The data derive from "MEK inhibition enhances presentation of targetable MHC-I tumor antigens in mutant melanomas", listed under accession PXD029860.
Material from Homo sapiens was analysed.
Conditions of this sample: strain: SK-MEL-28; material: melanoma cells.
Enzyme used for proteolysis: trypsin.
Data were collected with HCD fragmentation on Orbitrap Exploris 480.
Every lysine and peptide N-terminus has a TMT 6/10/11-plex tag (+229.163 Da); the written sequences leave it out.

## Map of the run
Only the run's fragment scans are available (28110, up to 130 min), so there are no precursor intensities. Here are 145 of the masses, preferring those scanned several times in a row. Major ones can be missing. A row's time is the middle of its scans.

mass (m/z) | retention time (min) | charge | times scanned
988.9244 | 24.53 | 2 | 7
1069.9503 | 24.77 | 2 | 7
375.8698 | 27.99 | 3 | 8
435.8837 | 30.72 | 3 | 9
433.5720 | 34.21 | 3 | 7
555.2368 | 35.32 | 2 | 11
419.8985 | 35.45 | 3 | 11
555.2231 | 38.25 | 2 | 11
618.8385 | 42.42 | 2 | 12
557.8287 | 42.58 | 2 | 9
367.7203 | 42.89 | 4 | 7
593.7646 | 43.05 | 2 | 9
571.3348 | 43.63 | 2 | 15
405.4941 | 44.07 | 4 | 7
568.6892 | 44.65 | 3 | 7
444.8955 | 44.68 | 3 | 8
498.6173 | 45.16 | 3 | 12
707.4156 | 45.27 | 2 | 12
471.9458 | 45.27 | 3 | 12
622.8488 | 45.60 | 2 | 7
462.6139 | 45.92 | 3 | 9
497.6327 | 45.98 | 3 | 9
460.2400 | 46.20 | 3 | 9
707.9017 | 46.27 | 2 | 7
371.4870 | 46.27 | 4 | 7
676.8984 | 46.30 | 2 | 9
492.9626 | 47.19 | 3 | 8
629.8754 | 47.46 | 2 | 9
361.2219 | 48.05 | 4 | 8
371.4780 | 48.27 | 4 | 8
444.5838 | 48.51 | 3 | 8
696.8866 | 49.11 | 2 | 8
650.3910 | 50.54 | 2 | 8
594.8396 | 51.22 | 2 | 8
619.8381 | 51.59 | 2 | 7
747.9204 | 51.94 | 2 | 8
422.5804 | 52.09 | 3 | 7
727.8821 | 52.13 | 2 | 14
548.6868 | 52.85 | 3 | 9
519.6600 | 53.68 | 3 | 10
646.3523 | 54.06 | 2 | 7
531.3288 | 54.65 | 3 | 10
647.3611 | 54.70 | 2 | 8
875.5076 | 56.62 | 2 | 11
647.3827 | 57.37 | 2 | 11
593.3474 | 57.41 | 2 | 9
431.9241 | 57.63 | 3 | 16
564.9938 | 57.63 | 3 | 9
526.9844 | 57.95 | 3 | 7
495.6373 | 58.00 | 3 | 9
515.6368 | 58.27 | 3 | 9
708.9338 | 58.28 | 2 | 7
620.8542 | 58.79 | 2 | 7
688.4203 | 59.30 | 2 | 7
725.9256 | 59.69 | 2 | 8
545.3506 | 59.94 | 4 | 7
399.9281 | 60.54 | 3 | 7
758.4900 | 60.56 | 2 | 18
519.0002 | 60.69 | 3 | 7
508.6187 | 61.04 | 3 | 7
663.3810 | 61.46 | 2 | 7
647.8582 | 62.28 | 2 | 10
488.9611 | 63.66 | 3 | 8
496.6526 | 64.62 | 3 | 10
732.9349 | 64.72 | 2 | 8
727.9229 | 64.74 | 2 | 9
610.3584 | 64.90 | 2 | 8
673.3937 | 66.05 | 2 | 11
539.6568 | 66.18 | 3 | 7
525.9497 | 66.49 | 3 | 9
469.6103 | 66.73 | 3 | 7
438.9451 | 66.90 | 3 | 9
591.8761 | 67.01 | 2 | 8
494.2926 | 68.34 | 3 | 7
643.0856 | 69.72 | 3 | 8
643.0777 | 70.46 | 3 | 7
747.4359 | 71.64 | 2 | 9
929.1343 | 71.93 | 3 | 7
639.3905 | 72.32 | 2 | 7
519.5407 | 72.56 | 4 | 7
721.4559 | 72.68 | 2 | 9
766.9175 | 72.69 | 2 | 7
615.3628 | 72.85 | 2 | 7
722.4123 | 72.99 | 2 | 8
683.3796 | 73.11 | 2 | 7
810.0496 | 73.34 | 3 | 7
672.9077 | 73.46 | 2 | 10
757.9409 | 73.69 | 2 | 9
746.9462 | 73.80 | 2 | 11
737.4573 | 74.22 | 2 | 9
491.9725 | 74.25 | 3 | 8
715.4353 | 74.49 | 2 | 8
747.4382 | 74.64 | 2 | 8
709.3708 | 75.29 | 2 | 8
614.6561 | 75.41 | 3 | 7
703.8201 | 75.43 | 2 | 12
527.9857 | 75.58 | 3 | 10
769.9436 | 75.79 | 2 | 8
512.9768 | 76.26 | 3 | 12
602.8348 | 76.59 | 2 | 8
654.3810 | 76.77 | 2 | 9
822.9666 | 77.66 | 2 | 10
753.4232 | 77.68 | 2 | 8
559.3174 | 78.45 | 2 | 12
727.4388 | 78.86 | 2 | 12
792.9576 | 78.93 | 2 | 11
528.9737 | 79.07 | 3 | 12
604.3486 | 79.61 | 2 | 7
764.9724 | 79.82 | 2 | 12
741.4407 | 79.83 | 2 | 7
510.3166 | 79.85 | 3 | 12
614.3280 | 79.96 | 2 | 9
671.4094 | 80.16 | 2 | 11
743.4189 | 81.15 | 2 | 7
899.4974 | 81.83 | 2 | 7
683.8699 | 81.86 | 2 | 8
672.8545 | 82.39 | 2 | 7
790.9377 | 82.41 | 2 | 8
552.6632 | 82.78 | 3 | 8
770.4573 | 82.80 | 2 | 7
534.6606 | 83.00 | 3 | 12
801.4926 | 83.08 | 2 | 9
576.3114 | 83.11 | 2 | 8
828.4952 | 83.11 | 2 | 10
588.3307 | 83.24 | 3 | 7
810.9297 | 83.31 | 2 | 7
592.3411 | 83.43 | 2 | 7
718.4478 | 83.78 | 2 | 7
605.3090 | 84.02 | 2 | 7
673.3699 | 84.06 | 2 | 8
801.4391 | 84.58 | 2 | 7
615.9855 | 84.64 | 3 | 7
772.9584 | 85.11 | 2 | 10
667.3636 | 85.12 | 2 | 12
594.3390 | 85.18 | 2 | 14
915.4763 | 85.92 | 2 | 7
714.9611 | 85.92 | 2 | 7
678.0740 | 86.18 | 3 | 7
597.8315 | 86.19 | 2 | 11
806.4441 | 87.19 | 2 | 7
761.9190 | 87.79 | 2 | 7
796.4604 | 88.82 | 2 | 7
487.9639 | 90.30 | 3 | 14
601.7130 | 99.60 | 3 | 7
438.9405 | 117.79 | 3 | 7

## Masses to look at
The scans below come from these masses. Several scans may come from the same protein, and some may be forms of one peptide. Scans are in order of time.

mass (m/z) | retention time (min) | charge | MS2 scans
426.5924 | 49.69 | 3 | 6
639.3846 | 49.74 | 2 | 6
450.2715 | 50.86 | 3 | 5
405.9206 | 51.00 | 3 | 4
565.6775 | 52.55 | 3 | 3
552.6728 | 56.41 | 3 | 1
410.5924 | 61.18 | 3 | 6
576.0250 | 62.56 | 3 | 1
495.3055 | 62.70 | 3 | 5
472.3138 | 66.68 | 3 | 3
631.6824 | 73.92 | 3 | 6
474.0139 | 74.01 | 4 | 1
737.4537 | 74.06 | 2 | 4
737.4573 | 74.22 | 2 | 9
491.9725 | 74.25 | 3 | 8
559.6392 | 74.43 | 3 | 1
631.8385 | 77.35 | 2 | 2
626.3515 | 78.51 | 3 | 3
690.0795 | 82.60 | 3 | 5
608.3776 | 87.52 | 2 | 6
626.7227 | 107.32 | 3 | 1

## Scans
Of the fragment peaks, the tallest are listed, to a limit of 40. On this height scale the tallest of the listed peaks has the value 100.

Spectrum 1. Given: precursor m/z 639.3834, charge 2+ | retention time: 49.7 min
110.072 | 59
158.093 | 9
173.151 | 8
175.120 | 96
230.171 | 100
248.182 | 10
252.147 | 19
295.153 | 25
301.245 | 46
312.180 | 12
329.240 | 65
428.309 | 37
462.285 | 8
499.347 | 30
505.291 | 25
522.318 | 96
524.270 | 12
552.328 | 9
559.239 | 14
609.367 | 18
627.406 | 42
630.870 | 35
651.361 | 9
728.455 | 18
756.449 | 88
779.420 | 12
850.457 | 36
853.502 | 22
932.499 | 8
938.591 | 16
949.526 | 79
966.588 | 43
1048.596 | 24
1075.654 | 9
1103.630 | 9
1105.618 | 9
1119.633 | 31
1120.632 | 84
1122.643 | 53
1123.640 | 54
Annotation: 110.072 (imm H) | 158.093 (y1-NH3) | 175.120 (y1) | 230.171 (tag ion) | 295.153 (y2-NH3) | 301.245 (a1) | 312.180 (y2) | 329.240 (b1) | 428.309 (b2) | 499.347 (b3) | 505.291 (y4-NH3) | 522.318 (y4) | 552.328 (b8 2+) | 627.406 (b4) | 630.870 (parent-NH3 2+) | 651.361 (y5) | 728.455 (a5) | 756.449 (b5) | 779.420 (y6) | 850.457 (y7) | 853.502 (b6) | 932.499 (y8-NH3) | 938.591 (a7) | 949.526 (y8) | 966.588 (b7)
Peptide matches:
1. VVAQEPLHR 0.99
From: 116 kDa U5 small nuclear ribonucleoprotein component (EFTUD2, Q15029)

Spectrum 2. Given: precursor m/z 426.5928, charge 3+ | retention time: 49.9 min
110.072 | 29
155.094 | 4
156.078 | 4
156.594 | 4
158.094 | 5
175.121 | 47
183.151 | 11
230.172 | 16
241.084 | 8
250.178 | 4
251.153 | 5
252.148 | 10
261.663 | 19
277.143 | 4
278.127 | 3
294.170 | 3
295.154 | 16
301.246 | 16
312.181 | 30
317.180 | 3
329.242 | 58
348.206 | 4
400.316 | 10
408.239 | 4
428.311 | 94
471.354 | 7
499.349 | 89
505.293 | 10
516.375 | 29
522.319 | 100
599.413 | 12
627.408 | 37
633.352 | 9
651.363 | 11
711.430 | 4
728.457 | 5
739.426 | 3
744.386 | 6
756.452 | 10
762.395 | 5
The same neutral mass as scan 1, at another charge and at about the same time. Shared peaks include that scan's b2, b3, b4, b5, y1, y2, y4 and y5.
Annotation: 110.072 (imm H) | 156.594 (y2 2+) | 158.094 (y1-NH3) | 175.121 (y1) | 230.172 (tag ion) | 251.153 (internal-LH) | 261.663 (y4 2+) | 294.170 (y2-H2O) | 295.154 (y2-NH3) | 301.246 (a1) | 312.181 (y2) | 317.180 (y5-H2O 2+) | 329.242 (b1) | 348.206 (internal-PLH) | 400.316 (a2) | 408.239 (y3-NH3) | 428.311 (b2) | 471.354 (a3) | 499.349 (b3) | 505.293 (y4-NH3) | 522.319 (y4) | 599.413 (a4) | 627.408 (b4) | 633.352 (y5-H2O) | 651.363 (y5) | 728.457 (a5) | 739.426 (b5-NH3) | 756.452 (b5) | 762.395 (y6-NH3)
Peptide matches:
1. VVAQEPLHR 0.99
From: 116 kDa U5 small nuclear ribonucleoprotein component (EFTUD2, Q15029)

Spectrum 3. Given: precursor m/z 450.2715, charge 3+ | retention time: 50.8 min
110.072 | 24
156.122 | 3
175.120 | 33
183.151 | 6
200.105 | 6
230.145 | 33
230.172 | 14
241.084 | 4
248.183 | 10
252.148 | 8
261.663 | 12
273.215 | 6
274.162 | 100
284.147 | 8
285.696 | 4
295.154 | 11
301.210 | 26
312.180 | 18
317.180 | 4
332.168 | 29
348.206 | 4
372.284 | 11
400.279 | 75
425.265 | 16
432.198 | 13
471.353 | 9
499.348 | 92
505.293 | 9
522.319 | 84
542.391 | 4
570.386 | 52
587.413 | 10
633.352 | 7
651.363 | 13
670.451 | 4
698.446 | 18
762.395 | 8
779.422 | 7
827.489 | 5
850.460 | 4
Relative to scan 2, this peptide measures about 71.04 Da heavier. The peaks in common include that scan's y1, y2, y4, y4 2+ and y5. Shifted by that mass: that scan's b1 to 400.279 (b2 here), b2 to 499.348 (b3 here), b3 to 570.386 (b4 here), b4 to 698.446 (b5 here), b5 to 827.489 (b6 here).
Annotation: 110.072 (imm H) | 175.120 (y1) | 200.105 (internal-AQ) | 230.172 (tag ion) | 261.663 (y4 2+) | 273.215 (a1) | 295.154 (y2-NH3) | 301.210 (b1) | 312.180 (y2) | 317.180 (y5-H2O 2+) | 348.206 (internal-PLH) | 372.284 (a2) | 400.279 (b2) | 425.265 (y3) | 471.353 (a3) | 499.348 (b3) | 505.293 (y4-NH3) | 522.319 (y4) | 542.391 (a4) | 570.386 (b4) | 633.352 (y5-H2O) | 651.363 (y5) | 670.451 (a5) | 698.446 (b5) | 762.395 (y6-NH3) | 779.422 (y6) | 827.489 (b6) | 850.460 (y7)
Peptide matches:
1. AVVAQEPLHR 0.99
From: 116 kDa U5 small nuclear ribonucleoprotein component (EFTUD2, Q15029)

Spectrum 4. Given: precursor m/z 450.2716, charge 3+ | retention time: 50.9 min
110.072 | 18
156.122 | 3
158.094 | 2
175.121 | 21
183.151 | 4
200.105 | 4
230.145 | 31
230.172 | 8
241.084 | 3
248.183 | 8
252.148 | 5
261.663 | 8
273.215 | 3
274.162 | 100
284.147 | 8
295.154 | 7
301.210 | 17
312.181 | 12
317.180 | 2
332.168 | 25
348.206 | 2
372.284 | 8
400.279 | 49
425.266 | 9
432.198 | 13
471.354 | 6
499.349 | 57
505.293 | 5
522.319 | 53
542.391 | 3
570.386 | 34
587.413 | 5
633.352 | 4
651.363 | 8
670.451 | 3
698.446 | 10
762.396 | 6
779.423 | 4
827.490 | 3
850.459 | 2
Same precursor as scan 3 and at about the same time. The peaks in common include scan 3's y1, y2, y3, y4, y4 2+, y5, y6 and y7.
Annotation: 110.072 (imm H) | 158.094 (y1-NH3) | 175.121 (y1) | 200.105 (internal-AQ) | 230.172 (tag ion) | 261.663 (y4 2+) | 273.215 (a1) | 295.154 (y2-NH3) | 301.210 (b1) | 312.181 (y2) | 317.180 (y5-H2O 2+) | 348.206 (internal-PLH) | 372.284 (a2) | 400.279 (b2) | 425.266 (y3) | 471.354 (a3) | 499.349 (b3) | 505.293 (y4-NH3) | 522.319 (y4) | 542.391 (a4) | 570.386 (b4) | 633.352 (y5-H2O) | 651.363 (y5) | 670.451 (a5) | 698.446 (b5) | 762.396 (y6-NH3) | 779.423 (y6) | 827.490 (b6) | 850.459 (y7)
Peptide matches:
1. AVVAQEPLHR 0.99
From: 116 kDa U5 small nuclear ribonucleoprotein component (EFTUD2, Q15029)

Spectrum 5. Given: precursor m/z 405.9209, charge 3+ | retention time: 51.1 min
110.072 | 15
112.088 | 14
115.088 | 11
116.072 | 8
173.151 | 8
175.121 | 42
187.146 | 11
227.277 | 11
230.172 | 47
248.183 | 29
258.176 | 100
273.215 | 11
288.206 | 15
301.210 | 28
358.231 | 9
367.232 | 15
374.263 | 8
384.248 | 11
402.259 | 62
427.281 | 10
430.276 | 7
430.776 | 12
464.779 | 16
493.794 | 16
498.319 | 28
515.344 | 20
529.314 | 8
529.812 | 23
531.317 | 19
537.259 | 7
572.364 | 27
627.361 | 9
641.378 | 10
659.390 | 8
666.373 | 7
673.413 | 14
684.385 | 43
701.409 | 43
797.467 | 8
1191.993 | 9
Annotation: 112.088 (imm R-NH3) | 175.121 (y1) | 230.172 (tag ion) | 273.215 (a1) | 288.206 (y2) | 301.210 (b1) | 374.263 (a2) | 384.248 (b2-H2O) | 402.259 (b2) | 515.344 (b3) | 684.385 (y6-NH3) | 701.409 (y6) | 797.467 (y7-NH3)
Peptide matches:
1. ATLWGGLLR 0.90
2. ATLGWGLLR 0.10
From: Transmembrane protein 9B (TMEM9B, Q9NQ34)

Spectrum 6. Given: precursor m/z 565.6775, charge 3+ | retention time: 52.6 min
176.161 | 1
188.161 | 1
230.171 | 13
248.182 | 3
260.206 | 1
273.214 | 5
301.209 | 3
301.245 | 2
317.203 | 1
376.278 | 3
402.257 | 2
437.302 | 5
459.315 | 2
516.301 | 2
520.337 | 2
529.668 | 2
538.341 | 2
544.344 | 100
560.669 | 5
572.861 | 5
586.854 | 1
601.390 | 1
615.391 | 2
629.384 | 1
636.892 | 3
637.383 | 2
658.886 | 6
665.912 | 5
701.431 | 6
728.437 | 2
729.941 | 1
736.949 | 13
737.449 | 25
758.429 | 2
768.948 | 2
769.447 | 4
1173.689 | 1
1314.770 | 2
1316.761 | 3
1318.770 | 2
Annotation: 230.171 (tag ion) | 273.214 (a1) | 301.209 (b1) | 376.278 (y1) | 402.257 (b2) | 459.315 (y2-CH4SO) | 516.301 (b4) | 544.344 (parent-CH4SO 3+) | 586.854 (b8 2+) | 601.390 (a5) | 629.384 (b5) | 758.429 (b6)
Peptide matches:
1. ATGGLEGKM[Oxidation]K 0.90
From: Neuroblast differentiation-associated protein AHNAK (AHNAK, Q09666)

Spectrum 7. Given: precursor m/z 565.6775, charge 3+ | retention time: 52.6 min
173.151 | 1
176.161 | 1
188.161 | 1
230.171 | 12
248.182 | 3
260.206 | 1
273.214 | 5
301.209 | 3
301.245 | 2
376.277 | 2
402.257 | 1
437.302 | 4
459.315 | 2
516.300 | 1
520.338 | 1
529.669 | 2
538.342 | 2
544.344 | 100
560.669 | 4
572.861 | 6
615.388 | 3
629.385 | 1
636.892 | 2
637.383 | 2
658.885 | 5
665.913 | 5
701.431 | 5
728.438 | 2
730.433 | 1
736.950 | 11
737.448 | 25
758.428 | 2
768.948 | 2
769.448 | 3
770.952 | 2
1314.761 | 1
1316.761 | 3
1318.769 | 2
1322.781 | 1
The same precursor as scan 6 and at about the same time. Shared peaks include that scan's b1, b2, b4, b5, b6 and y1.
Annotation: 230.171 (tag ion) | 273.214 (a1) | 301.209 (b1) | 376.277 (y1) | 402.257 (b2) | 459.315 (y2-CH4SO) | 516.300 (b4) | 544.344 (parent-CH4SO 3+) | 629.385 (b5) | 730.433 (a6) | 758.428 (b6)
Peptide matches:
1. ATGGLEGKM[Oxidation]K 0.90
From: Neuroblast differentiation-associated protein AHNAK (AHNAK, Q09666)

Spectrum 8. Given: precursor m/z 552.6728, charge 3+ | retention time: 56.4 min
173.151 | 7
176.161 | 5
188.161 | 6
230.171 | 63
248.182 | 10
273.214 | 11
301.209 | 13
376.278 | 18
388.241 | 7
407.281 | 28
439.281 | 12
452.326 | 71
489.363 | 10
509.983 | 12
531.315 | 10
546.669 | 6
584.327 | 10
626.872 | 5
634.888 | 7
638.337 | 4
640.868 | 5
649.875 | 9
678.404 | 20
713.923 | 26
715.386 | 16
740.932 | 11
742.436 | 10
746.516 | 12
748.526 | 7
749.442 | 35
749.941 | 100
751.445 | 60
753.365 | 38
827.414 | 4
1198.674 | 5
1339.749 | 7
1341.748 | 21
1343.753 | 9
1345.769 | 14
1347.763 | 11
Annotation: 230.171 (tag ion) | 273.214 (a1) | 301.209 (b1) | 376.278 (y1) | 388.241 (b2) | 452.326 (y4 2+) | 489.363 (y2) | 546.669 (parent-H2O 3+) | 584.327 (b7 2+) | 634.888 (y7 2+) | 638.337 (b4) | 640.868 (b8 2+) | 678.404 (y8 2+) | 753.365 (b5)
Peptide matches:
1. ASYSDGKLK 0.99
From: DNA mismatch repair protein Mlh1 (MLH1, P40692)

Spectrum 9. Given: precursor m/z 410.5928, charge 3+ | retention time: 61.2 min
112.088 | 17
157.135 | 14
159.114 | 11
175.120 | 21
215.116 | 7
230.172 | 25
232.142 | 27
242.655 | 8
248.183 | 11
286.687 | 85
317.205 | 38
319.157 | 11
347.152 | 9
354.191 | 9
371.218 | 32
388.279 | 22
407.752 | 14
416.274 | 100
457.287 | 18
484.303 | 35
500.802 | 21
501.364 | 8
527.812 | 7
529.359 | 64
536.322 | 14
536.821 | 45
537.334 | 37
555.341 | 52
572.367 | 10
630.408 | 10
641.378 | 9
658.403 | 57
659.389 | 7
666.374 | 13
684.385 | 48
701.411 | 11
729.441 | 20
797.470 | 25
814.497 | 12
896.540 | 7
Annotation: 112.088 (imm R-NH3) | 175.120 (y1) | 215.116 (y2-NH3) | 230.172 (tag ion) | 232.142 (y2) | 242.655 (y4-NH3 2+) | 286.687 (y5 2+) | 317.205 (b1) | 371.218 (y3-NH3) | 388.279 (a2) | 407.752 (y7 2+) | 416.274 (b2) | 457.287 (y8 2+) | 484.303 (y4-NH3) | 501.364 (a3) | 529.359 (b3) | 555.341 (y5-NH3) | 572.367 (y5) | 630.408 (a4) | 658.403 (b4) | 684.385 (y6-NH3) | 701.411 (y6) | 729.441 (b5) | 797.470 (y7-NH3) | 814.497 (y7) | 896.540 (y8-NH3)
Peptide matches:
1. SVLEAIRGR 0.99
From: Serine/threonine-protein phosphatase 6 regulatory subunit 3 (PPP6R3, Q5H9R7)

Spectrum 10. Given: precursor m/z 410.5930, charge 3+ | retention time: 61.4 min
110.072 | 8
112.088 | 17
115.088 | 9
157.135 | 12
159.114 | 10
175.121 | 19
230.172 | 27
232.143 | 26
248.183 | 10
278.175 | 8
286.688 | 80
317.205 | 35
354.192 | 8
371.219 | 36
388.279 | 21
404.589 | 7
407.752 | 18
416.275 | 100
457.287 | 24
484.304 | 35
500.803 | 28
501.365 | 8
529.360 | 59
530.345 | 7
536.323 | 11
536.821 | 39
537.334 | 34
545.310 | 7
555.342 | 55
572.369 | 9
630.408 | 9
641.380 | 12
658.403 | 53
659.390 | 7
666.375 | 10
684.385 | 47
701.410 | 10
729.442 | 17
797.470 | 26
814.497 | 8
Same precursor as scan 9 and at about the same time. Recurring here: scan 9's y1, y2, y5, y5 2+, y6, y7, y7 2+ and y8 2+.
Annotation: 112.088 (imm R-NH3) | 175.121 (y1) | 230.172 (tag ion) | 232.143 (y2) | 278.175 (y5-NH3 2+) | 286.688 (y5 2+) | 317.205 (b1) | 371.219 (y3-NH3) | 388.279 (a2) | 404.589 (parent-H2O 3+) | 407.752 (y7 2+) | 416.275 (b2) | 457.287 (y8 2+) | 484.304 (y4-NH3) | 501.365 (a3) | 529.360 (b3) | 555.342 (y5-NH3) | 572.369 (y5) | 630.408 (a4) | 658.403 (b4) | 684.385 (y6-NH3) | 701.410 (y6) | 729.442 (b5) | 797.470 (y7-NH3) | 814.497 (y7)
Peptide matches:
1. SVLEAIRGR 0.99
From: Serine/threonine-protein phosphatase 6 regulatory subunit 3 (PPP6R3, Q5H9R7)

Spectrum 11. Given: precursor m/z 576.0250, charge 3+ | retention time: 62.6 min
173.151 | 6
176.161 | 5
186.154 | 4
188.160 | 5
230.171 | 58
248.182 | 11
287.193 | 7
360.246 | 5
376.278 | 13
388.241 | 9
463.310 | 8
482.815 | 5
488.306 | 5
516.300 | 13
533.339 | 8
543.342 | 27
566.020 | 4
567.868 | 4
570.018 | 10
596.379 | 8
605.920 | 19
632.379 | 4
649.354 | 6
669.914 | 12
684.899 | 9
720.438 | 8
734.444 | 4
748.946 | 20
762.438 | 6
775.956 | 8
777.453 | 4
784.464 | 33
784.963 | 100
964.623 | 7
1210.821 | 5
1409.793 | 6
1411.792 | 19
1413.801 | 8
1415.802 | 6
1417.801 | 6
Annotation: 230.171 (tag ion) | 287.193 (b1) | 360.246 (a2) | 376.278 (y1) | 388.241 (b2) | 463.310 (y2) | 482.815 (y5 2+) | 567.868 (y7 2+) | 570.018 (parent-H2O 3+) | 596.379 (y8 2+) | 632.379 (b9 2+) | 649.354 (b5) | 669.914 (y9 2+) | 720.438 (y10 2+) | 734.444 (a6) | 762.438 (b6) | 964.623 (y5)
Peptide matches:
1. GTFGGLGSKSK 0.99
From: Neuroblast differentiation-associated protein AHNAK (AHNAK, Q09666)

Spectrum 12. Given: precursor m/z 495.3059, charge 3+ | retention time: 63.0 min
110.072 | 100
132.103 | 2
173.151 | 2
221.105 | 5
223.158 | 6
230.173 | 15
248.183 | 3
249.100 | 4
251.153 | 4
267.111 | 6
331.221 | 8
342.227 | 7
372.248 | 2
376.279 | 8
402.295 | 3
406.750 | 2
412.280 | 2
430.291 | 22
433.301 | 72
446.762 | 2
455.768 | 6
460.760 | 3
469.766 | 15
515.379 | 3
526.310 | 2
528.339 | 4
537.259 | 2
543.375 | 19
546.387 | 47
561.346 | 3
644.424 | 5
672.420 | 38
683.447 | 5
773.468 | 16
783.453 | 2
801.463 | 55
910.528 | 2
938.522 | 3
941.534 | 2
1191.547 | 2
Annotation: 110.072 (imm H) | 223.158 (internal-HL-CO) | 230.173 (tag ion) | 249.100 (internal-EH-H2O) | 251.153 (internal-HL) | 267.111 (internal-EH) | 331.221 (b1) | 342.227 (y4 2+) | 376.279 (y1) | 402.295 (a2) | 406.750 (y5 2+) | 412.280 (b2-H2O) | 430.291 (b2) | 433.301 (y2) | 460.760 (b6-H2O 2+) | 469.766 (b6 2+) | 515.379 (a3) | 526.310 (b7 2+) | 543.375 (b3) | 546.387 (y3) | 644.424 (a4) | 672.420 (b4) | 683.447 (y4) | 773.468 (a5) | 783.453 (b5-H2O) | 801.463 (b5) | 910.528 (a6) | 938.522 (b6) | 941.534 (y6)
Peptide matches:
1. TVIEEHLGK 0.99
From: Ribosomal protein uL30-like (RPL7L1, Q6DKI1)

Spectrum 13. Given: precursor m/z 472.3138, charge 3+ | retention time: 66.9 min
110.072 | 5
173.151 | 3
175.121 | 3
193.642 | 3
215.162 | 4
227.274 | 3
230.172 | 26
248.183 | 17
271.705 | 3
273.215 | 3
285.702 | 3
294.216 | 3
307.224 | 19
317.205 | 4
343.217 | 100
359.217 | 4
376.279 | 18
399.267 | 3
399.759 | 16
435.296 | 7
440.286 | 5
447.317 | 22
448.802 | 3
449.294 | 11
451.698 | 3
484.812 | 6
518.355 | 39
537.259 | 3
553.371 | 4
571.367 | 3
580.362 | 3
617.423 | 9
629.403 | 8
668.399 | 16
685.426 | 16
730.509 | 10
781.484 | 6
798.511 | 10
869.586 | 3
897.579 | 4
Annotation: 193.642 (b1 2+) | 230.172 (tag ion) | 285.702 (b3 2+) | 343.217 (b4 2+) | 376.279 (y1) | 399.759 (b5 2+) | 440.286 (b2-NH3) | 447.317 (y2) | 449.294 (b6 2+) | 484.812 (b7 2+) | 518.355 (y3) | 553.371 (b3-NH3) | 617.423 (y4) | 668.399 (b4-NH3) | 685.426 (b4) | 730.509 (y5) | 781.484 (b5-NH3) | 798.511 (b5) | 869.586 (a6) | 897.579 (b6)
Peptide matches:
1. RALDLVAAK 0.99
From: 26S proteasome non-ATPase regulatory subunit 3 (PSMD3, O43242)

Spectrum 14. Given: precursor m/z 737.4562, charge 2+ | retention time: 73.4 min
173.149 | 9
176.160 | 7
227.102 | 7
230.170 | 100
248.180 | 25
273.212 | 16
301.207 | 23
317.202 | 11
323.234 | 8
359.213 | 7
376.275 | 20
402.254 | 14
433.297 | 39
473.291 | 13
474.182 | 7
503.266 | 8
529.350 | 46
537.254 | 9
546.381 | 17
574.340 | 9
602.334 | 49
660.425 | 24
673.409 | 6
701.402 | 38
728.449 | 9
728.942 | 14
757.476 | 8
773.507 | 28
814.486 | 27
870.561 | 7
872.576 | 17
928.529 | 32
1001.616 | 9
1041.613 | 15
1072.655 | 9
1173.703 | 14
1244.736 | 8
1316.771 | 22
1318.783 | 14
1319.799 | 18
Annotation: 230.170 (tag ion) | 273.212 (a1) | 301.207 (b1) | 376.275 (y1) | 402.254 (b2) | 433.297 (y2) | 473.291 (b3) | 529.350 (y3-NH3) | 546.381 (y3) | 574.340 (a4) | 602.334 (b4) | 660.425 (y4) | 673.409 (a5) | 701.402 (b5) | 728.449 (parent-H2O 2+) | 728.942 (parent-NH3 2+) | 773.507 (y5) | 814.486 (b6) | 872.576 (y6) | 928.529 (b7) | 1001.616 (y7) | 1041.613 (b8) | 1072.655 (y8) | 1173.703 (y9)
Peptide matches:
1. ATAEVLNIGK 0.99
From: Bifunctional phosphoribosylaminoimidazole carboxylase/phosphoribosylaminoimidazole succinocarboxamide synthetase (PAICS, P22234)

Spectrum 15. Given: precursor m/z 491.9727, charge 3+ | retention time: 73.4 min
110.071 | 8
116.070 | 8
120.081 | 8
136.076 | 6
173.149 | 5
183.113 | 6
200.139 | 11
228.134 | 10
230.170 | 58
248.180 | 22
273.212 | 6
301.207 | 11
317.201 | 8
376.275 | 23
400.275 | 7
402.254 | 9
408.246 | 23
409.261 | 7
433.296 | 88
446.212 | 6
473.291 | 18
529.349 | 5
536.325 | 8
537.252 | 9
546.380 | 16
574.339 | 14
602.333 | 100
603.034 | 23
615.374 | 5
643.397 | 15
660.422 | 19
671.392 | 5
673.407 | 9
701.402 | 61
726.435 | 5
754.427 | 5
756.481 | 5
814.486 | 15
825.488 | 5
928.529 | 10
The same neutral mass as scan 14, in a different charge state and at about the same time. Shared peaks include that scan's b4, b5, b6, b7, y1, y2, y3 and y4.
Annotation: 200.139 (internal-LN-CO) | 228.134 (internal-LN) | 230.170 (tag ion) | 273.212 (a1) | 301.207 (b1) | 376.275 (y1) | 402.254 (b2) | 433.296 (y2) | 473.291 (b3) | 529.349 (y3-NH3) | 546.380 (y3) | 574.339 (a4) | 602.333 (b4) | 643.397 (y4-NH3) | 660.422 (y4) | 673.407 (a5) | 701.402 (b5) | 756.481 (y5-NH3) | 814.486 (b6) | 928.529 (b7)
Peptide matches:
1. ATAEVLNIGK 0.99
From: Bifunctional phosphoribosylaminoimidazole carboxylase/phosphoribosylaminoimidazole succinocarboxamide synthetase (PAICS, P22234)

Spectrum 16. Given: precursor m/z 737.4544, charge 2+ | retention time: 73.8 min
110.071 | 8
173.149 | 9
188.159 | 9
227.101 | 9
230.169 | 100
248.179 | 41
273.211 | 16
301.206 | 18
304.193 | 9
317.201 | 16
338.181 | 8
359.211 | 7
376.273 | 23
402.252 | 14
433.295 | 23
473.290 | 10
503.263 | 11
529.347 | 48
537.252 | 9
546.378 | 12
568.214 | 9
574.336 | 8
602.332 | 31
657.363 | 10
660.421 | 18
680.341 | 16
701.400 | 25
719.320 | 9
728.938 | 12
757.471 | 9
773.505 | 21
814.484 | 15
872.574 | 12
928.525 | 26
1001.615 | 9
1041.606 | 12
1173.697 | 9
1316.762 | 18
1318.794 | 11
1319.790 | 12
The same neutral mass as scan 15, at another charge and at about the same time. The peaks in common include scan 15's b4, b5, b6, b7, y1, y2, y3 and y4.
Annotation: 230.169 (tag ion) | 273.211 (a1) | 301.206 (b1) | 376.273 (y1) | 402.252 (b2) | 433.295 (y2) | 473.290 (b3) | 529.347 (y3-NH3) | 546.378 (y3) | 574.336 (a4) | 602.332 (b4) | 660.421 (y4) | 701.400 (b5) | 728.938 (parent-NH3 2+) | 773.505 (y5) | 814.484 (b6) | 872.574 (y6) | 928.525 (b7) | 1001.615 (y7) | 1041.606 (b8) | 1173.697 (y9)
Peptide matches:
1. ATAEVLNIGK 0.99
From: Bifunctional phosphoribosylaminoimidazole carboxylase/phosphoribosylaminoimidazole succinocarboxamide synthetase (PAICS, P22234)

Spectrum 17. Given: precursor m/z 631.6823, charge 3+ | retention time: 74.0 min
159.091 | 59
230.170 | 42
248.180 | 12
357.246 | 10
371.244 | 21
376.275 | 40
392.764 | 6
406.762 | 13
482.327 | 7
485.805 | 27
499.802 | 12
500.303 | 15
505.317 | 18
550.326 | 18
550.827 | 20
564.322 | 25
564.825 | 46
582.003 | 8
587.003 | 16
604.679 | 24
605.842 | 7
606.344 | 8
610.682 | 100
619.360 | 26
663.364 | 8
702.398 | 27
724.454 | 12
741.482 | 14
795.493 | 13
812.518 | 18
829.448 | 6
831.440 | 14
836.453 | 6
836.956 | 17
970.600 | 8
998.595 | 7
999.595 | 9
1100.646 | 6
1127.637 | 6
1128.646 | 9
Annotation: 159.091 (imm W) | 230.170 (tag ion) | 371.244 (b4 2+) | 376.275 (y1) | 406.762 (b5 2+) | 482.327 (b2-NH3) | 499.802 (b6 2+) | 505.317 (y2) | 564.322 (b7 2+) | 619.360 (y3) | 702.398 (y4-CH4SO) | 724.454 (b4-NH3) | 741.482 (b4) | 795.493 (b5-NH3) | 812.518 (b5) | 831.440 (y5-CH4SO) | 970.600 (a6) | 998.595 (b6) | 999.595 (b6 M+1) | 1127.637 (b7)
Peptide matches:
1. RILEAWEM[Oxidation]NEK 0.99
From: Serine/threonine-protein phosphatase 6 regulatory subunit 3 (PPP6R3, Q5H9R7)

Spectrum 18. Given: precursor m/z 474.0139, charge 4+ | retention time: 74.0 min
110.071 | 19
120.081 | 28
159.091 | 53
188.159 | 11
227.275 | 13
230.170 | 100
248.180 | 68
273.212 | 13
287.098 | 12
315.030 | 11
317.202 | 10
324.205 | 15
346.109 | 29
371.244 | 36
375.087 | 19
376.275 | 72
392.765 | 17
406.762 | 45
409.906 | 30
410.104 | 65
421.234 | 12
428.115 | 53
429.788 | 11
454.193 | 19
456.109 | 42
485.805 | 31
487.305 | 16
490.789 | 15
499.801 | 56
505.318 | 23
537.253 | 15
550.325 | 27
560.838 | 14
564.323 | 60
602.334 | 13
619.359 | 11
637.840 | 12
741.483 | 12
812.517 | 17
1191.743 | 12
The same neutral mass as scan 17, in a different charge state and at about the same time. Recurring here: scan 17's b4 2+, b5, b5 2+, b6 2+, b7 2+, y1, y2 and y3.
Annotation: 159.091 (imm W) | 230.170 (tag ion) | 371.244 (b4 2+) | 376.275 (y1) | 406.762 (b5 2+) | 487.305 (y2-H2O) | 499.801 (b6 2+) | 505.318 (y2) | 564.323 (b7 2+) | 602.334 (y3-NH3) | 619.359 (y3) | 637.840 (b8 2+) | 741.483 (b4) | 812.517 (b5)
Peptide matches:
1. RILEAWEM[Oxidation]NEK 0.99
From: Serine/threonine-protein phosphatase 6 regulatory subunit 3 (PPP6R3, Q5H9R7)

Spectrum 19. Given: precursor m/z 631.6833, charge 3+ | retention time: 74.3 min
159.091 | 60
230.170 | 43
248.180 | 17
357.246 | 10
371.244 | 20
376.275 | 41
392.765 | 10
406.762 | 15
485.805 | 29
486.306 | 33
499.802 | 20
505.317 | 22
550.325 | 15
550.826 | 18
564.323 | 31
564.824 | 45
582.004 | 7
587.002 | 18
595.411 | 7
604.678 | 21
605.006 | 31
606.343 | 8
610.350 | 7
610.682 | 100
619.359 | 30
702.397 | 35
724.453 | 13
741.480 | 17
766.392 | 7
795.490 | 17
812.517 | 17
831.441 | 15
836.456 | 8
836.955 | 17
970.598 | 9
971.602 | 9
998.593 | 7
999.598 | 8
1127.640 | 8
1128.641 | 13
Same neutral mass as scan 18, at another charge and at about the same time. Shared peaks include that scan's b4 2+, b5, b5 2+, b6 2+, b7 2+, y1, y2 and y3.
Annotation: 159.091 (imm W) | 230.170 (tag ion) | 371.244 (b4 2+) | 376.275 (y1) | 406.762 (b5 2+) | 499.802 (b6 2+) | 505.317 (y2) | 564.323 (b7 2+) | 595.411 (b3-NH3) | 610.350 (parent-CH4SO 3+) | 619.359 (y3) | 702.397 (y4-CH4SO) | 724.453 (b4-NH3) | 741.480 (b4) | 766.392 (y4) | 795.490 (b5-NH3) | 812.517 (b5) | 831.441 (y5-CH4SO) | 970.598 (a6) | 971.602 (a6 M+1) | 998.593 (b6) | 999.598 (b6 M+1) | 1127.640 (b7)
Peptide matches:
1. RILEAWEM[Oxidation]NEK 0.99
From: Serine/threonine-protein phosphatase 6 regulatory subunit 3 (PPP6R3, Q5H9R7)

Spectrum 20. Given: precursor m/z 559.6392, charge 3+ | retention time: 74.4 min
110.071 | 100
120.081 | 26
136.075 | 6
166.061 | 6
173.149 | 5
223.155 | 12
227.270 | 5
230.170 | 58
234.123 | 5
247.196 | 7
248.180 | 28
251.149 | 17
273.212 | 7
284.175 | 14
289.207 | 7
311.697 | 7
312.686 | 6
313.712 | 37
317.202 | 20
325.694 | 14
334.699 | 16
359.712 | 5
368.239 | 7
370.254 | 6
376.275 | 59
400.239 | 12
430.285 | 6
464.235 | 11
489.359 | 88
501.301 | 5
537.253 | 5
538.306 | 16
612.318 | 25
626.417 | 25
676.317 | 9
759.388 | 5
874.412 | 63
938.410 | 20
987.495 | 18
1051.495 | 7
Annotation: 110.071 (imm H) | 120.081 (imm F) | 223.155 (internal-LH-CO) | 230.170 (tag ion) | 251.149 (internal-LH) | 289.207 (a1) | 313.712 (y3 2+) | 317.202 (b1) | 370.254 (y4 2+) | 376.275 (y1) | 400.239 (b2-CH4SO) | 464.235 (b2) | 489.359 (y2) | 501.301 (y6 2+) | 538.306 (parent-CH4SO 3+) | 612.318 (b4-CH4SO) | 626.417 (y3) | 676.317 (b4) | 759.388 (b5-CH4SO) | 874.412 (b6-CH4SO) | 938.410 (b6) | 987.495 (b7-CH4SO) | 1051.495 (b7)
Peptide matches:
1. SM[Oxidation]PDFDLHLK 0.99
From: Neuroblast differentiation-associated protein AHNAK (AHNAK, Q09666)

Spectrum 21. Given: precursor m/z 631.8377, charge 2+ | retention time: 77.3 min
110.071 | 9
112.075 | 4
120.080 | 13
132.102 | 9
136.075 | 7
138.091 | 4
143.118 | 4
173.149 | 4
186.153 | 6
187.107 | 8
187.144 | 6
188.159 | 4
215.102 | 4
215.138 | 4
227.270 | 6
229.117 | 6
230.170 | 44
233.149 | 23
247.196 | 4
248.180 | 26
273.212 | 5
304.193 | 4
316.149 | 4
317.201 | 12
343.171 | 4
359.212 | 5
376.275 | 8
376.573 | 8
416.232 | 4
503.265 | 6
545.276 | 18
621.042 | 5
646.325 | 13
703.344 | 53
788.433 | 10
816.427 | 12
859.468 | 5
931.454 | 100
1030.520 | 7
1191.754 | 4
Annotation: 132.102 (y1) | 187.107 (internal-DV-CO) | 215.102 (internal-DV) | 215.138 (y2-H2O) | 229.117 (internal-ID) | 230.170 (tag ion) | 233.149 (y2) | 316.149 (internal-DVT) | 416.232 (b2) | 545.276 (b3) | 646.325 (b4) | 703.344 (b5) | 788.433 (a6) | 816.427 (b6) | 931.454 (b7) | 1030.520 (b8)
Peptide matches:
1. GEETGIDVTL 0.99
From: Neuroblast differentiation-associated protein AHNAK (AHNAK, Q09666)

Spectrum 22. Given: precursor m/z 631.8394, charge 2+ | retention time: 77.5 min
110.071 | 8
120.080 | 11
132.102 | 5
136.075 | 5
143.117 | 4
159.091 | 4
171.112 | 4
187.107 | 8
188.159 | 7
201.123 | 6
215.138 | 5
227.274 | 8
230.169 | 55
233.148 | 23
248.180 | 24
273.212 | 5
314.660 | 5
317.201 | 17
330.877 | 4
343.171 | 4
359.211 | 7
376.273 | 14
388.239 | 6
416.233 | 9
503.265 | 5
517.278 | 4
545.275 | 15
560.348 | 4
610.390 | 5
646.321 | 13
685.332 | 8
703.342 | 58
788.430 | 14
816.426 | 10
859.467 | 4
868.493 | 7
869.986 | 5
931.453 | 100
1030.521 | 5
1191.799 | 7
The same precursor as scan 21 and at about the same time. The peaks in common include that scan's b3, b4, b5, b6, b7, b8, y1 and y2.
Annotation: 132.102 (y1) | 143.117 (internal-GI-CO) | 171.112 (internal-GI) | 201.123 (internal-VT) | 215.138 (y2-H2O) | 230.169 (tag ion) | 233.148 (y2) | 388.239 (a2) | 416.233 (b2) | 517.278 (a3) | 545.275 (b3) | 646.321 (b4) | 685.332 (b5-H2O) | 703.342 (b5) | 788.430 (a6) | 816.426 (b6) | 931.453 (b7) | 1030.521 (b8)
Peptide matches:
1. GEETGIDVTL 0.99
From: Neuroblast differentiation-associated protein AHNAK (AHNAK, Q09666)

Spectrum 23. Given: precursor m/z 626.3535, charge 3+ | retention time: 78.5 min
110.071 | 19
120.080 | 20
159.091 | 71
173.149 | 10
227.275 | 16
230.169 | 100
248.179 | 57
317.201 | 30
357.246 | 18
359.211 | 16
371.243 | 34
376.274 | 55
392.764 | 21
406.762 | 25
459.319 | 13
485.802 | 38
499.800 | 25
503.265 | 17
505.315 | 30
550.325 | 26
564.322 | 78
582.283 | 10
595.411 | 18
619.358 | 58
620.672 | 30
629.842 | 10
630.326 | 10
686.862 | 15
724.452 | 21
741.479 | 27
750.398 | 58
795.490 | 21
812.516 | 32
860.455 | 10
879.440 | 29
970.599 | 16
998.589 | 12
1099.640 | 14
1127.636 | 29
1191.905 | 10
Relative to scan 17, this peptide measures about 15.99 Da lighter. Recurring here: scan 17's b5 2+, b6, b6 2+, b7, b7 2+, y1, y2 and y3.
Annotation: 159.091 (imm W) | 230.169 (tag ion) | 371.243 (b4 2+) | 376.274 (y1) | 406.762 (b5 2+) | 499.800 (b6 2+) | 505.315 (y2) | 564.322 (b7 2+) | 595.411 (b3-NH3) | 619.358 (y3) | 620.672 (parent-NH3 3+) | 629.842 (b8 2+) | 686.862 (b9 2+) | 724.452 (b4-NH3) | 741.479 (b4) | 750.398 (y4) | 795.490 (b5-NH3) | 812.516 (b5) | 879.440 (y5) | 970.599 (a6) | 998.589 (b6) | 1099.640 (a7) | 1127.636 (b7)
Peptide matches:
1. RILEAWEMNEK 0.99
From: Serine/threonine-protein phosphatase 6 regulatory subunit 3 (PPP6R3, Q5H9R7)

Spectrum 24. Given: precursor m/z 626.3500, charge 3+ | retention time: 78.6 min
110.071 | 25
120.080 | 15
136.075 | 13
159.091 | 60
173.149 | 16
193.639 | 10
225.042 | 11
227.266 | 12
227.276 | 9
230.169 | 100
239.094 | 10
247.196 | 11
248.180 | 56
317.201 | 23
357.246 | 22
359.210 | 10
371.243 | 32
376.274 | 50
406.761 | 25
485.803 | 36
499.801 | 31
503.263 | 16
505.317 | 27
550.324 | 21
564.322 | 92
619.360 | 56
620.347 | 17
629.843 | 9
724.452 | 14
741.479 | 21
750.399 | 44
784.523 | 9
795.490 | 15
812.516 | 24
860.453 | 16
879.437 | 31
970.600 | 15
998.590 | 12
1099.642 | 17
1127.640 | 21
The same precursor as scan 23 and at about the same time. Recurring here: that scan's b7, b7 2+, b8 2+, y1, y2, y3, y4 and y5.
Annotation: 159.091 (imm W) | 193.639 (b1 2+) | 230.169 (tag ion) | 371.243 (b4 2+) | 376.274 (y1) | 406.761 (b5 2+) | 499.801 (b6 2+) | 505.317 (y2) | 564.322 (b7 2+) | 619.360 (y3) | 620.347 (parent-H2O 3+) | 629.843 (b8 2+) | 724.452 (b4-NH3) | 741.479 (b4) | 750.399 (y4) | 784.523 (a5) | 795.490 (b5-NH3) | 812.516 (b5) | 879.437 (y5) | 970.600 (a6) | 998.590 (b6) | 1099.642 (a7) | 1127.640 (b7)
Peptide matches:
1. RILEAWEMNEK 0.99
From: Serine/threonine-protein phosphatase 6 regulatory subunit 3 (PPP6R3, Q5H9R7)

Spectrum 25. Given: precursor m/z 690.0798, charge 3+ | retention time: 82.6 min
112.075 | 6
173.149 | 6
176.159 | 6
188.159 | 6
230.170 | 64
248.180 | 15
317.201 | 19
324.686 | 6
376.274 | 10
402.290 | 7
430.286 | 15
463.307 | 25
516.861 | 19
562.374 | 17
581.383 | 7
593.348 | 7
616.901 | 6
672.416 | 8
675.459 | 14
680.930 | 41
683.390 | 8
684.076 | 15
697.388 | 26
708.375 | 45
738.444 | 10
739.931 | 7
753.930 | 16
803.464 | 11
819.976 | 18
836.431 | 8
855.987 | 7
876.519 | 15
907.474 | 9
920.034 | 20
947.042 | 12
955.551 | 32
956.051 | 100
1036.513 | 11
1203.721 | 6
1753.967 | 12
Annotation: 230.170 (tag ion) | 317.201 (b1) | 376.274 (y1) | 402.290 (a2) | 430.286 (b2) | 463.307 (y2) | 516.861 (y5 2+) | 562.374 (y3) | 581.383 (y6 2+) | 593.348 (b3) | 616.901 (y7 2+) | 672.416 (y8-NH3 2+) | 675.459 (y4) | 680.930 (y8 2+) | 684.076 (parent-H2O 3+) | 697.388 (b8 2+) | 708.375 (b4) | 738.444 (y9 2+) | 753.930 (b9 2+) | 803.464 (b10 2+) | 819.976 (y10 2+) | 836.431 (b5) | 876.519 (y11 2+) | 907.474 (b6) | 1036.513 (b7)
Peptide matches:
1. SLYDQAEKLVSK 0.99
From: 26S proteasome non-ATPase regulatory subunit 3 (PSMD3, O43242)

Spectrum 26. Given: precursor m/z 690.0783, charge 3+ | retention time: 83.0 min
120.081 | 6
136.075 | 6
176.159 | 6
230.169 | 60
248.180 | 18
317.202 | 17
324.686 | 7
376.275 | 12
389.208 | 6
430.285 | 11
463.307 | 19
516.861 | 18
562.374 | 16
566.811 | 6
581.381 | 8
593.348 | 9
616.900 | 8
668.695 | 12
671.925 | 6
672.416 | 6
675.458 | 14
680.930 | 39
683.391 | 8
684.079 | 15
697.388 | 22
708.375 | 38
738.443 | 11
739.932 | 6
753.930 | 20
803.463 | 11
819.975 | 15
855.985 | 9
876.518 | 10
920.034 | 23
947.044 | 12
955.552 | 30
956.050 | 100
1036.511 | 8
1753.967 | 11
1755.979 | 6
Same precursor as scan 25 and at about the same time. The peaks in common include that scan's y4, y5 2+, y6 2+, y7 2+, y8 2+, y9 2+, y10 2+ and y11 2+.
Annotation: 136.075 (imm Y) | 230.169 (tag ion) | 317.202 (b1) | 376.275 (y1) | 430.285 (b2) | 463.307 (y2) | 516.861 (y5 2+) | 562.374 (y3) | 581.381 (y6 2+) | 593.348 (b3) | 616.900 (y7 2+) | 671.925 (y8-H2O 2+) | 672.416 (y8-NH3 2+) | 675.458 (y4) | 680.930 (y8 2+) | 684.079 (parent-H2O 3+) | 697.388 (b8 2+) | 708.375 (b4) | 738.443 (y9 2+) | 753.930 (b9 2+) | 803.463 (b10 2+) | 819.975 (y10 2+) | 876.518 (y11 2+) | 1036.511 (b7)
Peptide matches:
1. SLYDQAEKLVSK 0.99
From: 26S proteasome non-ATPase regulatory subunit 3 (PSMD3, O43242)

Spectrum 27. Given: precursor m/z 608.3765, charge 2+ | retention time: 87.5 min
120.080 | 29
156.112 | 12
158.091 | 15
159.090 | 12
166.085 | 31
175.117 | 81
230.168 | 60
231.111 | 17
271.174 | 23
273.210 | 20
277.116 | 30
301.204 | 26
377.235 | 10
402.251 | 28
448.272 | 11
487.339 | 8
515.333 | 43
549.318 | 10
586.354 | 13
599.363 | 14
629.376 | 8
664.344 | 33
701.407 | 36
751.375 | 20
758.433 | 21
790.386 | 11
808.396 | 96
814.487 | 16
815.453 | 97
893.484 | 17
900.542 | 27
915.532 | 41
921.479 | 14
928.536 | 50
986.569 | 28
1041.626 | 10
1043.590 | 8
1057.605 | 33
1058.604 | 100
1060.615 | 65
Same neutral mass as scan 5, at another charge, but 36 min later. Recurring here: scan 5's b1, b2, b3 and y1.
Annotation: 158.091 (y1-NH3) | 159.090 (imm W) | 175.117 (y1) | 230.168 (tag ion) | 271.174 (y2-NH3) | 273.210 (a1) | 301.204 (b1) | 402.251 (b2) | 487.339 (a3) | 515.333 (b3) | 599.363 (parent-H2O 2+) | 701.407 (b4) | 758.433 (b5) | 814.487 (y7) | 815.453 (b6) | 900.542 (a7) | 915.532 (y8) | 928.536 (b7) | 1041.626 (b8)
Peptide matches:
1. ATLWGGLLR 0.95
From: Transmembrane protein 9B (TMEM9B, Q9NQ34)

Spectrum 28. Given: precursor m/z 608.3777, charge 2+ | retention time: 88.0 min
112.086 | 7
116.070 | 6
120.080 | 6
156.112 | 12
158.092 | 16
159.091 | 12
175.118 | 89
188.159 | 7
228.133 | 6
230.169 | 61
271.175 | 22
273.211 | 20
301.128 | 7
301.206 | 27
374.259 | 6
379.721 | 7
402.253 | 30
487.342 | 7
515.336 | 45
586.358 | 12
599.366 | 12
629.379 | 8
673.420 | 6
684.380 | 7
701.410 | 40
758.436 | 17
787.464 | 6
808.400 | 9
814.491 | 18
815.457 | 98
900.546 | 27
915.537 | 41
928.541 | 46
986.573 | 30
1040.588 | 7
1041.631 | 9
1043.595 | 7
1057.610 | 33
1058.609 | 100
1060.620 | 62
The same neutral mass as scan 5, in a different charge state, but 37 min later. Shared peaks include that scan's b1, b2, b3 and y1.
Annotation: 112.086 (imm R-NH3) | 158.092 (y1-NH3) | 159.091 (imm W) | 175.118 (y1) | 228.133 (internal-GGL) | 230.169 (tag ion) | 271.175 (y2-NH3) | 273.211 (a1) | 301.128 (internal-WGG) | 301.206 (b1) | 374.259 (a2) | 402.253 (b2) | 487.342 (a3) | 515.336 (b3) | 599.366 (parent-H2O 2+) | 673.420 (a4) | 684.380 (y6-NH3) | 701.410 (b4) | 758.436 (b5) | 787.464 (a6) | 814.491 (y7) | 815.457 (b6) | 900.546 (a7) | 915.537 (y8) | 928.541 (b7) | 1041.631 (b8)
Peptide matches:
1. ATLWGGLLR 0.98
From: Transmembrane protein 9B (TMEM9B, Q9NQ34)

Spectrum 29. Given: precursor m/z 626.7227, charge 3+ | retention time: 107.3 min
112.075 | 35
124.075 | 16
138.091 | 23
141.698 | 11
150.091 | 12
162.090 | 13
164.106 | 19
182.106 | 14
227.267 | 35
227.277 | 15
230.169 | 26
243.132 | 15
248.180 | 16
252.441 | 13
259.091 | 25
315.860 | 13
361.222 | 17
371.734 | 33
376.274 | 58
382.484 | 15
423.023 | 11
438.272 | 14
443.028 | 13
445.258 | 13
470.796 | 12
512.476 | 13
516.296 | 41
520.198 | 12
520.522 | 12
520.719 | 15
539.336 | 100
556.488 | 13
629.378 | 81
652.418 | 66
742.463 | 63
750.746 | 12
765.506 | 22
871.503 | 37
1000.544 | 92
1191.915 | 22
Annotation: 230.169 (tag ion) | 243.132 (internal-IE) | 259.091 (internal-EE) | 376.274 (y1) | 445.258 (b2) | 516.296 (b3) | 539.336 (y2) | 629.378 (b4) | 652.418 (y3) | 742.463 (b5) | 765.506 (y4) | 871.503 (b6) | 1000.544 (b7)
Peptide matches:
1. SQALIEELLLYK 0.99
From: Regulation of nuclear pre-mRNA domain-containing protein 2 (RPRD2, Q5VT52)

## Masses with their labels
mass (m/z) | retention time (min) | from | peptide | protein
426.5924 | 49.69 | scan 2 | VVAQEPLHR | EFTUD2
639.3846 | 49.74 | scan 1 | VVAQEPLHR | EFTUD2
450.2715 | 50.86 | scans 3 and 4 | AVVAQEPLHR | EFTUD2
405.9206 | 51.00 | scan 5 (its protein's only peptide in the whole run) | ATLWGGLLR | TMEM9B (rests on one peptide)
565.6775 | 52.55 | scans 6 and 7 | ATGGLEGKM[Oxidation]K | AHNAK
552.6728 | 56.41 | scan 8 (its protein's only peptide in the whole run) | ASYSDGKLK | MLH1 (rests on one peptide)
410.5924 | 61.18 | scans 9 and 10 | SVLEAIRGR | PPP6R3
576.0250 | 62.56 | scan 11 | GTFGGLGSKSK | AHNAK
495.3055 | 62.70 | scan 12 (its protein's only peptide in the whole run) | TVIEEHLGK | RPL7L1 (rests on one peptide)
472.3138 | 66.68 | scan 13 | RALDLVAAK | PSMD3
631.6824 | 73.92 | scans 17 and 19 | RILEAWEM[Oxidation]NEK | PPP6R3
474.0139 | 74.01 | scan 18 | RILEAWEM[Oxidation]NEK | PPP6R3
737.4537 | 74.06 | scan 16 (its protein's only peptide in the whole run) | ATAEVLNIGK | PAICS (rests on one peptide)
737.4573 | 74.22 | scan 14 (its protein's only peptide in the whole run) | ATAEVLNIGK | PAICS (rests on one peptide)
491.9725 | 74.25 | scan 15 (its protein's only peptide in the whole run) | ATAEVLNIGK | PAICS (rests on one peptide)
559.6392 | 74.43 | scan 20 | SM[Oxidation]PDFDLHLK | AHNAK
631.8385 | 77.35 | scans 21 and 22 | GEETGIDVTL | AHNAK
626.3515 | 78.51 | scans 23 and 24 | RILEAWEMNEK | PPP6R3
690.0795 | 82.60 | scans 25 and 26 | SLYDQAEKLVSK | PSMD3
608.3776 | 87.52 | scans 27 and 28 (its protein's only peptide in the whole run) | ATLWGGLLR | TMEM9B (rests on one peptide)
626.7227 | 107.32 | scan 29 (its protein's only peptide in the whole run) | SQALIEELLLYK | RPRD2 (rests on one peptide)

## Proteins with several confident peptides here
- Scans 1, 2, 3 and 4: 2 peptides of 116 kDa U5 small nuclear ribonucleoprotein component (EFTUD2, Q15029). These scans cover residues 794-803 of its 972 residues.
- Scans 6, 7, 11, 20, 21 and 22: 4 peptides of Neuroblast differentiation-associated protein AHNAK (AHNAK, Q09666). These scans cover residues 446-455, 475-484, 2580-2589 and 5823-5833 of its 5890 residues.
- Scans 9, 10, 17, 18, 19, 23 and 24: 2 peptides of Serine/threonine-protein phosphatase 6 regulatory subunit 3 (PPP6R3, Q5H9R7). These scans cover residues 304-312 and 436-446 of its 873 residues.
- Scans 13, 25 and 26: 2 peptides of 26S proteasome non-ATPase regulatory subunit 3 (PSMD3, O43242). These scans cover residues 201-209 and 262-273 of its 534 residues.